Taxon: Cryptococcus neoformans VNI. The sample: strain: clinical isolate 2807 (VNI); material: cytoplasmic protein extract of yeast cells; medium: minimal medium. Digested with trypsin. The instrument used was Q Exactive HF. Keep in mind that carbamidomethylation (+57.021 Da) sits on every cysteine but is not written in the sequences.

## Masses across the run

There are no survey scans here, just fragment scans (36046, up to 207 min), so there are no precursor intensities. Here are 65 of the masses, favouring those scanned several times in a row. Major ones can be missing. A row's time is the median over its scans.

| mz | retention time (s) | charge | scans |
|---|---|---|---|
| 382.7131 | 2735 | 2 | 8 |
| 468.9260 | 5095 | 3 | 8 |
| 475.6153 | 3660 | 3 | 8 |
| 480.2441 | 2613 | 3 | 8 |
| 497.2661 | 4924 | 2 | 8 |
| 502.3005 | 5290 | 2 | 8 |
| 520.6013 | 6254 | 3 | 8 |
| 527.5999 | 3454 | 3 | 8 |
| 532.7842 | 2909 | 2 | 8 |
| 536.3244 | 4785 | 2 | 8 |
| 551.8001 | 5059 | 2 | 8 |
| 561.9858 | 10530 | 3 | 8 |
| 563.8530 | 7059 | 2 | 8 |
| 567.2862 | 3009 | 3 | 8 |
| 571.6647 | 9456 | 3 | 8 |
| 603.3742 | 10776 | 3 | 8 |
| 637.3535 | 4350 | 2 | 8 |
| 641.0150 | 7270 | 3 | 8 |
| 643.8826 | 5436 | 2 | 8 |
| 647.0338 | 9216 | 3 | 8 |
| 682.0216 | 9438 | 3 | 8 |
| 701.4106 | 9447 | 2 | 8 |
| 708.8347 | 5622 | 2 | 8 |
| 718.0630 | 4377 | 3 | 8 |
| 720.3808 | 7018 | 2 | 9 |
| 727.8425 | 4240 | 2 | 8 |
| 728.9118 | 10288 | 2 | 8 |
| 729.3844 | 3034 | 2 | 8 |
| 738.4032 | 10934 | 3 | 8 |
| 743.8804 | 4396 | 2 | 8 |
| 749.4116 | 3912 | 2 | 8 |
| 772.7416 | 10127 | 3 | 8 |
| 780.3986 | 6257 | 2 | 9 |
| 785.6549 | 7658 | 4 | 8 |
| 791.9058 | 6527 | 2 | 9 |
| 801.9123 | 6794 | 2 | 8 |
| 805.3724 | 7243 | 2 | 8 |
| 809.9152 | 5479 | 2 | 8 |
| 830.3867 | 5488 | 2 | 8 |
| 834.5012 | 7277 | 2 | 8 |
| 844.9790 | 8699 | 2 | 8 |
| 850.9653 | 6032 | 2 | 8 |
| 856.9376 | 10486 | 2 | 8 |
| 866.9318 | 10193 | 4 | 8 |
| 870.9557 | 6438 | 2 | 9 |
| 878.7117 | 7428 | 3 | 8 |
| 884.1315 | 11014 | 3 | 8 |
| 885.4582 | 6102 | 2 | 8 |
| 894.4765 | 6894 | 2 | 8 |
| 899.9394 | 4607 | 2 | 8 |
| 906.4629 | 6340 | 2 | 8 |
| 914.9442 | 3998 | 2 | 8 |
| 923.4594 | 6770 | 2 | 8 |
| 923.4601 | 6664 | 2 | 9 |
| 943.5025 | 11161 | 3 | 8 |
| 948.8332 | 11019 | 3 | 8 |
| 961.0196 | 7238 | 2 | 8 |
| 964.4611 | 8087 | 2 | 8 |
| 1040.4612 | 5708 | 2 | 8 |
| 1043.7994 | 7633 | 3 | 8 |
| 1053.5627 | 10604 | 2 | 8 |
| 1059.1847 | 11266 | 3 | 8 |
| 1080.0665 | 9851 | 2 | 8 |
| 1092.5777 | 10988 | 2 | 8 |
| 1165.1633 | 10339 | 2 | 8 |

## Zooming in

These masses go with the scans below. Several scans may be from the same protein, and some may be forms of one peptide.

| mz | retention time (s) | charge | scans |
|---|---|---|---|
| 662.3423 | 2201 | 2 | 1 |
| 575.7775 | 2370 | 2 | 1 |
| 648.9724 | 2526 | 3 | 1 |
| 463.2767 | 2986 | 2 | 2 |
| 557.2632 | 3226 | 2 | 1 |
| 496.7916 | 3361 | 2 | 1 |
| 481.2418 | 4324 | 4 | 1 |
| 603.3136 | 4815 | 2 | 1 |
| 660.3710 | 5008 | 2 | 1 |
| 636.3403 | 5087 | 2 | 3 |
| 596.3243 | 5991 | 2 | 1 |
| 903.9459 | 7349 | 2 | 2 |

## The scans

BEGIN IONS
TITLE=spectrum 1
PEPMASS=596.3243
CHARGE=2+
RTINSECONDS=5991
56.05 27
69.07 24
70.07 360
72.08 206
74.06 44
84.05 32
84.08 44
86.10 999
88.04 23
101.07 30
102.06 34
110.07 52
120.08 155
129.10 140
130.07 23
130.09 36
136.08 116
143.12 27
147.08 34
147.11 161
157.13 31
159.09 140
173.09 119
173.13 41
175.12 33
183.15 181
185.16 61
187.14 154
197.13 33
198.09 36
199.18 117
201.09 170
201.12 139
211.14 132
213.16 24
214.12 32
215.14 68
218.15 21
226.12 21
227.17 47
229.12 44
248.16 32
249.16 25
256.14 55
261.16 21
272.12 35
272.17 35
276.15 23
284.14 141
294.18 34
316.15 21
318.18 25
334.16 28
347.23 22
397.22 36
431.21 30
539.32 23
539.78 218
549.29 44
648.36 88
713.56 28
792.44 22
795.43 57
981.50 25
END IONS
Rank 1: IPWFVSDVTK, probability 0.99
Protein: Sugar phosphate phosphatase (CNAG_02335, J9VSC0)
Interpreted peaks: Imm-P (70.07) | Imm-V (72.08) | Imm-T (74.06) | Imm-K-NH3 (84.08) | Imm-L/I (86.10) | Imm-D (88.04) | Imm-F (120.08) | y1-H2O (129.10) | y1-NH3 (130.09) | y1 (147.11) | Imm-W (159.09) | VT-CO internal (173.13) | a2 (183.15) | VT internal (201.12) | b2 (211.14) | y2 (248.16) | PW-CO internal (256.14) | PW internal (284.14) | DVT internal (316.15) | WF internal (334.16) | y3 (347.23) | b3 (397.22) | PWF internal (431.21) | y9^2 (539.78) | y5 (549.29) | y6 (648.36) | y7 (795.43) | y8 (981.50)

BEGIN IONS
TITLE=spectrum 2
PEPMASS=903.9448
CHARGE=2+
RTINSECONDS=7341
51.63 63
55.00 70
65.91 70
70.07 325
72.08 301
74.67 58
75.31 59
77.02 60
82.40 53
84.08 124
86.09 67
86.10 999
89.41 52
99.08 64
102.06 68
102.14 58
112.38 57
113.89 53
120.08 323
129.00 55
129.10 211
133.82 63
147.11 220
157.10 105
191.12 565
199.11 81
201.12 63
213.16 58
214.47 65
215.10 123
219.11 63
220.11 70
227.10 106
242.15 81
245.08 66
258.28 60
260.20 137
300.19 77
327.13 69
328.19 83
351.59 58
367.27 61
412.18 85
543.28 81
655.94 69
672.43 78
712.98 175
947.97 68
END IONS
Rank 1: VDLSQCGPM[+15.9949]MLDALIK, probability 0.50; else VDLSQCGPMM[+15.9949]LDALIK, probability 0.40
Too few site-determining ions to place the modification firmly.
Protein: Succinate dehydrogenase [ubiquinone] iron-sulfur subunit, mitochondrial (CNAG_03226, J9VST7)
Interpreted peaks (best match): Imm-P (70.07) | Imm-V (72.08) | Imm-K-NH3 (84.08) | Imm-L/I (86.10) | y1-H2O (129.10) | y1 (147.11) | LS internal (201.12) | b2 (215.10) | y2 (260.20) | a3 (300.19) | b3 (328.19) | b5 (543.28) | y6 (672.43)

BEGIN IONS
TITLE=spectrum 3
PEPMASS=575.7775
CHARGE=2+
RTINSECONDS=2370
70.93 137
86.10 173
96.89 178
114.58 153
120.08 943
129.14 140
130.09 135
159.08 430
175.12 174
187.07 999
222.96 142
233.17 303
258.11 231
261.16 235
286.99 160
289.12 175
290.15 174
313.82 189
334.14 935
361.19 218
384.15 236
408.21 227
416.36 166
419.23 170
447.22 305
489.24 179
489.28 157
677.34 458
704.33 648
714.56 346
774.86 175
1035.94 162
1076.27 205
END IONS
Rank 1: GEFLQSQADR, probability 0.99
Protein: Succinate dehydrogenase [ubiquinone] iron-sulfur subunit, mitochondrial (CNAG_03226, J9VST7)
Interpreted peaks: Imm-L/I (86.10) | Imm-F (120.08) | a2 (159.08) | y1 (175.12) | b2 (187.07) | FL-CO internal (233.17) | FL internal (261.16) | y2 (290.15) | b3 (334.14) | y3 (361.19) | a4 (419.23) | b4 (447.22) | y4 (489.24) | y6 (704.33)

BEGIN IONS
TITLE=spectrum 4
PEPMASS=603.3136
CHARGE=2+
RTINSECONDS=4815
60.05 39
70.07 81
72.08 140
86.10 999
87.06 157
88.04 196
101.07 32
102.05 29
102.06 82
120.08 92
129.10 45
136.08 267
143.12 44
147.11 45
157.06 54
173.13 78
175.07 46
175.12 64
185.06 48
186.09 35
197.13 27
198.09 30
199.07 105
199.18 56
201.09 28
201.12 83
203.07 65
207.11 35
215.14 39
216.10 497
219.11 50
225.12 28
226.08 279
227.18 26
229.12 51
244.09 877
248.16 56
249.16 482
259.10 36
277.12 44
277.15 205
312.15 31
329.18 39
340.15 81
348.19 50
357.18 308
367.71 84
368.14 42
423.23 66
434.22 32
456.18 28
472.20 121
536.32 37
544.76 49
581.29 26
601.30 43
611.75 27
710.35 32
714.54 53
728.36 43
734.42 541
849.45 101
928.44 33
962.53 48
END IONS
Rank 1: NELDPTLTFR, probability 0.99
Protein: Succinate dehydrogenase [ubiquinone] iron-sulfur subunit, mitochondrial (CNAG_03226, J9VST7)
Interpreted peaks: Imm-P (70.07) | Imm-L/I (86.10) | a1 (87.06) | Imm-D (88.04) | Imm-E (102.06) | Imm-F (120.08) | y1 (175.12) | TL-H2O internal (197.13) | LD-CO internal (201.12) | TL internal (215.14) | a2 (216.10) | b2-H2O (226.08) | LD internal (229.12) | b2 (244.09) | a3 (329.18) | b3-NH3 (340.15) | b3 (357.18) | y6^2 (367.71) | y3 (423.23) | b4 (472.20) | y4 (536.32) | y6 (734.42) | y7 (849.45) | y8 (962.53)

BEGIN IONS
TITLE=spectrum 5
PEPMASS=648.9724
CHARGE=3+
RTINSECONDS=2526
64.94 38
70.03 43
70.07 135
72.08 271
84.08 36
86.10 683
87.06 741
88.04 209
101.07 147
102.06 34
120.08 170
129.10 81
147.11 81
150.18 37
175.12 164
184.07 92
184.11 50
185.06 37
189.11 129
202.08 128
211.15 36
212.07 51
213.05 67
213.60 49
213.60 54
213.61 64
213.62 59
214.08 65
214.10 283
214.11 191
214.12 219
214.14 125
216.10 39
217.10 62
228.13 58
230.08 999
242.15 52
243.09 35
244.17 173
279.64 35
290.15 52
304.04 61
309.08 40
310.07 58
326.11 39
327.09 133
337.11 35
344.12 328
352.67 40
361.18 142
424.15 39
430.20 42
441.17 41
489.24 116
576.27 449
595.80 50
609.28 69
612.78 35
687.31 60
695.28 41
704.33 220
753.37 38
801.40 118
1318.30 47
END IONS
Against scan 3, the neutral mass is about 794.35 Da heavier. Shared peaks include that scan's y1, y2, y3, y4 and y6.
Rank 1: NDNPPEKGEFLQSQADR, probability 0.99
Protein: Succinate dehydrogenase [ubiquinone] iron-sulfur subunit, mitochondrial (CNAG_03226, J9VST7)
Interpreted peaks: Imm-P (70.07) | Imm-K-NH3 (84.08) | Imm-L/I (86.10) | a1 (87.06) | Imm-D (88.04) | Imm-Q (101.07) | Imm-E (102.06) | Imm-F (120.08) | y1 (175.12) | a2 (202.08) | b2-H2O (212.07) | b2-NH3 (213.05) | QS internal (216.10) | b2 (230.08) | LQ internal (242.15) | y2 (290.15) | b3-H2O (326.11) | b3-NH3 (327.09) | b3 (344.12) | y6^2 (352.67) | y3 (361.18) | b4-NH3 (424.15) | b4 (441.17) | y4 (489.24) | y5 (576.27) | b11-NH3^2 (612.78) | y6-NH3 (687.31) | y6 (704.33) | y14^2 (801.40)

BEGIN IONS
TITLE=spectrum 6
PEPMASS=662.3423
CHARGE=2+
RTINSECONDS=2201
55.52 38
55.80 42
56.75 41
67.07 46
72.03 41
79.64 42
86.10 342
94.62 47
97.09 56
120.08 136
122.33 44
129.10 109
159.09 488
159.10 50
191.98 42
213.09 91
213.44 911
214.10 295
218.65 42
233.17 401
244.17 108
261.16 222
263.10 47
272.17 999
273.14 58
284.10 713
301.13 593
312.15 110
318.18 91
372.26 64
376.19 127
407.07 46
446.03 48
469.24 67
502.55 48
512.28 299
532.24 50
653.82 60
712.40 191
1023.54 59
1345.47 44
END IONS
Rank 1: WNPDVPNEKPK, probability 0.90
Protein: Succinate dehydrogenase [ubiquinone] iron-sulfur subunit, mitochondrial (CNAG_03226, J9VST7)
Interpreted peaks: y1-H2O (129.10) | Imm-W (159.09) | y2 (244.17) | a2 (273.14) | b2-NH3 (284.10) | b2 (301.13) | PDV internal (312.15) | y3 (372.26) | PNEK internal (469.24) | y9^2 (512.28) | b9-NH3^2 (532.24) | parent-NH3^2 (653.82) | y6 (712.40) | y9 (1023.54)

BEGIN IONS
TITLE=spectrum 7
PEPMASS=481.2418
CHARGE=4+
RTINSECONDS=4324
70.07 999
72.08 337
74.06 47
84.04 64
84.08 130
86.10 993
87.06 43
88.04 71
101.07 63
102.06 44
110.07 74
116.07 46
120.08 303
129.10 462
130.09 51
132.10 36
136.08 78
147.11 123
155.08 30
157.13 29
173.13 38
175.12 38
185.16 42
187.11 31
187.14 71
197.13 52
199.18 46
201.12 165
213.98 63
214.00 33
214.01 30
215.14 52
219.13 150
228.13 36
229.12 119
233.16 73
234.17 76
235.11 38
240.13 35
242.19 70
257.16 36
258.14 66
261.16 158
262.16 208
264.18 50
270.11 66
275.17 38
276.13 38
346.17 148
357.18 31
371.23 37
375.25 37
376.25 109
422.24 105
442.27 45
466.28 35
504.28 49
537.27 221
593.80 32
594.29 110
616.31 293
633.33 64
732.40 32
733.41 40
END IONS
Rank 1: LKEALDYHFNPGDFQK, probability 0.99
Protein: Endoplasmic reticulum protein (CNAG_02891, J9VQ22)
Interpreted peaks: Imm-P (70.07) | y1^2 (74.06) | Imm-E-H2O (84.04) | Imm-K-NH3 (84.08) | Imm-L/I (86.10) | Imm-N (87.06) | Imm-D (88.04) | Imm-Q (101.07) | Imm-E (102.06) | Imm-H (110.07) | Imm-F (120.08) | y1-H2O (129.10) | y1-NH3 (130.09) | Imm-Y (136.08) | y1 (147.11) | PG internal (155.08) | LD-CO internal (201.12) | LD internal (229.12) | b2 (242.19) | y2-H2O (257.16) | y2-NH3 (258.14) | PGD internal (270.11) | y2 (275.17) | FQ internal (276.13) | y6^2 (346.17) | b3 (371.23) | y3 (422.24) | b4 (442.27) | y4 (537.27) | y5 (594.29) | b10^2 (616.31)

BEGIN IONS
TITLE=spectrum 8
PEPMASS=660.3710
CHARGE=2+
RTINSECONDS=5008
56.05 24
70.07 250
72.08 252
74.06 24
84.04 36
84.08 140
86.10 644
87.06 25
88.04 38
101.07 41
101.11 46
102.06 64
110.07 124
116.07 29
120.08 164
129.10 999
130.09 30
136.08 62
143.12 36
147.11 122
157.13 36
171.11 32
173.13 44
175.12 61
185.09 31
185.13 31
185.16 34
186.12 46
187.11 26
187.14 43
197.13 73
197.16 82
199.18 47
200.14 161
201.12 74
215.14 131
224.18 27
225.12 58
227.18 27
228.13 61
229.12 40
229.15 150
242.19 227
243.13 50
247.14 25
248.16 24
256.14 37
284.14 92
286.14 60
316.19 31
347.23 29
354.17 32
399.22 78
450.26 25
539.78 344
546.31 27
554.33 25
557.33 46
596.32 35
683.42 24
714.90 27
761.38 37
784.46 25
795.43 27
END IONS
Relative to scan 1, the neutral mass is about 128.09 Da heavier. The peaks in common include scan 1's y1, y2, y3, y7 and y9^2.
Rank 1: KIPWFVSDVTK, probability 0.99
Protein: Sugar phosphate phosphatase (CNAG_02335, J9VSC0)
Interpreted peaks: Imm-P (70.07) | Imm-V (72.08) | Imm-T (74.06) | Imm-K-NH3 (84.08) | Imm-L/I (86.10) | Imm-D (88.04) | a1 (101.11) | Imm-F (120.08) | y1-H2O (129.10) | y1-NH3 (130.09) | y1 (147.11) | b2-H2O (224.18) | b2 (242.19) | y2 (248.16) | y3 (347.23) | y9^2 (539.78) | y10^2 (596.32) | y7 (795.43)

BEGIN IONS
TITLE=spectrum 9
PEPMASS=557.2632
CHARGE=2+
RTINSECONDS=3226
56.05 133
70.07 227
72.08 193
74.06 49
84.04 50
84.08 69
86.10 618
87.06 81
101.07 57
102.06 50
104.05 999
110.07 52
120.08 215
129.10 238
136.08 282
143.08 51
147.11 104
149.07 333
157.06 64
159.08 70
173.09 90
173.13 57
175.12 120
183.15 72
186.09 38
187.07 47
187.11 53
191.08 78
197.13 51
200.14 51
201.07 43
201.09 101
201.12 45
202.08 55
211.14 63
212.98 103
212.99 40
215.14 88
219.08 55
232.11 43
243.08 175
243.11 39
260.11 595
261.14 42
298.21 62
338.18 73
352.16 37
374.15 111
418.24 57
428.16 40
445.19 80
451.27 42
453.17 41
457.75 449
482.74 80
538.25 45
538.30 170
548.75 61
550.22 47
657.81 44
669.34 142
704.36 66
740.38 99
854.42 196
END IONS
Rank 1: MQNAMSLYR, probability 0.99
Protein: Succinate dehydrogenase [ubiquinone] iron-sulfur subunit, mitochondrial (CNAG_03226, J9VST7)
Interpreted peaks: Imm-Q-NH3 (84.04) | Imm-L/I (86.10) | Imm-N (87.06) | Imm-Q (101.07) | Imm-M (104.05) | Imm-Y (136.08) | SL-CO internal (173.13) | y1 (175.12) | NA internal (186.09) | MS-CO internal (191.08) | SL internal (201.12) | MS internal (219.08) | a2 (232.11) | b2-NH3 (243.08) | QN internal (243.11) | b2 (260.11) | y2 (338.18) | b3 (374.15) | b4-NH3 (428.16) | b4 (445.19) | y3 (451.27) | y8-H2O^2 (482.74) | y4 (538.30) | parent-NH3^2 (548.75) | y5 (669.34) | y6 (740.38) | y7 (854.42)

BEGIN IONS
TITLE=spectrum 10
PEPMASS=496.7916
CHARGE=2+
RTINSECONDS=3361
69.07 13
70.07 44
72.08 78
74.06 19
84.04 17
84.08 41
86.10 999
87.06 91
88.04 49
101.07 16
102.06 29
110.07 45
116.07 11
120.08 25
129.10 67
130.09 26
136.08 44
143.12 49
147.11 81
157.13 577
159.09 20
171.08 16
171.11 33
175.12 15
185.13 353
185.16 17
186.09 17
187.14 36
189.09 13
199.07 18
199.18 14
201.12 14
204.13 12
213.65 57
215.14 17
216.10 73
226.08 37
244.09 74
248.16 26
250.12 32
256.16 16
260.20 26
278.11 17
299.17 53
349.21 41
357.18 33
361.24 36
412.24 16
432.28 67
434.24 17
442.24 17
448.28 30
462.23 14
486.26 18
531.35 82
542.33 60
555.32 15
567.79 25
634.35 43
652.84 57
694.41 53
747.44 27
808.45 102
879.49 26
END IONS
Rank 1: LANYVATLK, probability 0.99
Protein: Sugar phosphate phosphatase (CNAG_02335, J9VSC0)
Interpreted peaks: Imm-V (72.08) | Imm-T (74.06) | Imm-K-NH3 (84.08) | Imm-L/I (86.10) | Imm-N (87.06) | y1-H2O (129.10) | y1-NH3 (130.09) | Imm-Y (136.08) | VA-CO internal (143.12) | y1 (147.11) | a2 (157.13) | VA internal (171.11) | b2 (185.13) | AN internal (186.09) | TL-CO internal (187.14) | TL internal (215.14) | NY-CO internal (250.12) | y2 (260.20) | NY internal (278.11) | b3 (299.17) | y3 (361.24) | y4 (432.28) | a4 (434.24) | b4 (462.23) | y5 (531.35) | y6 (694.41) | y7 (808.45) | y8 (879.49)
Probable second peptide in the scan: NELWVTTK, 2+, precursor 495.77. Ions: b2 (244.09) | y2 (248.16) | y3 (349.21) | b3 (357.18) | y4 (448.28) | y5 (634.35) | y6 (747.44)

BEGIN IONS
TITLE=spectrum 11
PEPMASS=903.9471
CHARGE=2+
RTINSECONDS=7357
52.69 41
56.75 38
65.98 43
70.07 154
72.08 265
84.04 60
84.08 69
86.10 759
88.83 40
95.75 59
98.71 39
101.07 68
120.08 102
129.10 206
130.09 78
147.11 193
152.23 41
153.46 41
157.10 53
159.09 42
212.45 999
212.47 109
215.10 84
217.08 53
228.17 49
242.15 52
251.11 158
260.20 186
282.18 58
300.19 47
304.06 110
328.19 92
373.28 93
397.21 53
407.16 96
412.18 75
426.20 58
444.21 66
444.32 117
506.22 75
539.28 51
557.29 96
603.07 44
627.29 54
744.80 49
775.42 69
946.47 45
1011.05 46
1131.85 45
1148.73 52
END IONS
Rank 1: VDLSQCGPM[+15.9949]MLDALIK, probability 0.50; else VDLSQCGPMM[+15.9949]LDALIK, probability 0.40
Too few site-determining ions to place the modification firmly.
Protein: Succinate dehydrogenase [ubiquinone] iron-sulfur subunit, mitochondrial (CNAG_03226, J9VST7)
Interpreted peaks (best match): Imm-P (70.07) | Imm-V (72.08) | Imm-Q-NH3 (84.04) | Imm-K-NH3 (84.08) | Imm-L/I (86.10) | Imm-Q (101.07) | y1-H2O (129.10) | y1-NH3 (130.09) | y1 (147.11) | b2 (215.10) | y2 (260.20) | a3 (300.19) | b3 (328.19) | y3 (373.28) | b4-H2O (397.21) | DLSQ internal (444.21) | y4 (444.32)

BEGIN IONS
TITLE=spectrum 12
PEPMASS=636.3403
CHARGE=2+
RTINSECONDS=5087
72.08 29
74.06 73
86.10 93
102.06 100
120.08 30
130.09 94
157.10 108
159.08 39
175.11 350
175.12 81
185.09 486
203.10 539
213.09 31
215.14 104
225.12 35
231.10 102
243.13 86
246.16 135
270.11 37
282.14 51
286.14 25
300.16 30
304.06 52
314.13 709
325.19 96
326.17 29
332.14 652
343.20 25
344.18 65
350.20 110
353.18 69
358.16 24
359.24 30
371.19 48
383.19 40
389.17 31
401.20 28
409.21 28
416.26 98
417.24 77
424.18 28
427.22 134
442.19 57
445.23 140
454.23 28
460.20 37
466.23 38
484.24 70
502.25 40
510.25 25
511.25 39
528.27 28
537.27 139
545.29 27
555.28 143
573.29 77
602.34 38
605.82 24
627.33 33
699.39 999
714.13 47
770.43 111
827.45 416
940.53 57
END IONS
Rank 1: none found

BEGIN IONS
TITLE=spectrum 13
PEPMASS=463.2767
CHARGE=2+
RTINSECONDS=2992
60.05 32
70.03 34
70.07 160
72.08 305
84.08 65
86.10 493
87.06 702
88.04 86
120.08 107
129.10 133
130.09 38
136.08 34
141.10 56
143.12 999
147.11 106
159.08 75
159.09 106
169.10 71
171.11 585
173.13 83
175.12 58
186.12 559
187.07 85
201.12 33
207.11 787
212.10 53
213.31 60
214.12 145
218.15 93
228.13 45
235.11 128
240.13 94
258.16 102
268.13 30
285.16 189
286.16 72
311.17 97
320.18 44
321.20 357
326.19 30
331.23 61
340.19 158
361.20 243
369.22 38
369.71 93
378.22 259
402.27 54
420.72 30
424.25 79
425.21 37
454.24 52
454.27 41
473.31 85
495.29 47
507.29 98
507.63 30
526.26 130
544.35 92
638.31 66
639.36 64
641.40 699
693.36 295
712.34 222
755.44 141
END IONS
Rank 1: GLNPAAAIAK, probability 0.99
Protein: Succinate dehydrogenase [ubiquinone] iron-sulfur subunit, mitochondrial (CNAG_03226, J9VST7)
Interpreted peaks: Imm-P (70.07) | Imm-K-NH3 (84.08) | Imm-L/I (86.10) | Imm-N (87.06) | y1-H2O (129.10) | y1-NH3 (130.09) | PA-CO internal (141.10) | a2 (143.12) | y1 (147.11) | PA internal (169.10) | b2 (171.11) | y2-NH3 (201.12) | NP internal (212.10) | AAA internal (214.12) | y2 (218.15) | LN internal (228.13) | PAA internal (240.13) | b3-NH3 (268.13) | b3 (285.16) | PAAA internal (311.17) | y7^2 (321.20) | y3 (331.23) | y8-NH3^2 (369.71) | y8^2 (378.22) | y4 (402.27) | PAAAI internal (424.25) | parent-H2O^2 (454.27) | y5 (473.31) | PAAAIA internal (495.29) | y6 (544.35) | y7 (641.40) | y8 (755.44)

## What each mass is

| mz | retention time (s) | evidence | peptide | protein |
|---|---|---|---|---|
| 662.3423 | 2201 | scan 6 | WNPDVPNEKPK | Succinate dehydrogenase [ubiquinone] iron-sulfur subunit, mitochondrial (J9VST7) |
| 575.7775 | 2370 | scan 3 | GEFLQSQADR | Succinate dehydrogenase [ubiquinone] iron-sulfur subunit, mitochondrial (J9VST7) |
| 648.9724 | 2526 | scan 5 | NDNPPEKGEFLQSQADR | Succinate dehydrogenase [ubiquinone] iron-sulfur subunit, mitochondrial (J9VST7) |
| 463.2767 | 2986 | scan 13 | GLNPAAAIAK | Succinate dehydrogenase [ubiquinone] iron-sulfur subunit, mitochondrial (J9VST7) |
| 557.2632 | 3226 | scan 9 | MQNAMSLYR | Succinate dehydrogenase [ubiquinone] iron-sulfur subunit, mitochondrial (J9VST7) |
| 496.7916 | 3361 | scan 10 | LANYVATLK | Sugar phosphate phosphatase (J9VSC0) |
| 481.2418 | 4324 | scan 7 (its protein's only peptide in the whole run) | LKEALDYHFNPGDFQK | Endoplasmic reticulum protein (J9VQ22) (rests on one peptide) |
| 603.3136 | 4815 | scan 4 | NELDPTLTFR | Succinate dehydrogenase [ubiquinone] iron-sulfur subunit, mitochondrial (J9VST7) |
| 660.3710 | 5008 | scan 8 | KIPWFVSDVTK | Sugar phosphate phosphatase (J9VSC0) |
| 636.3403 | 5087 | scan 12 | not assigned | - |
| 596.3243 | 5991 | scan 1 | IPWFVSDVTK | Sugar phosphate phosphatase (J9VSC0) |
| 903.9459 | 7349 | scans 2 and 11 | VDLSQCGPM[+15.9949]MLDALIK (site uncertain) | Succinate dehydrogenase [ubiquinone] iron-sulfur subunit, mitochondrial (J9VST7) |

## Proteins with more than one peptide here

- Scans 1, 8 and 10: 3 peptides of Sugar phosphate phosphatase (CNAG_02335, J9VSC0). These scans cover residues 280-288 and 328-338 of its 507 residues.
- Scans 2, 3, 4, 5, 6, 9, 11 and 13: 7 peptides of Succinate dehydrogenase [ubiquinone] iron-sulfur subunit, mitochondrial (CNAG_03226, J9VST7). These scans cover residues 55-65, 71-86, 89-98, 167-183, 240-248 and 262-271 of its 280 residues.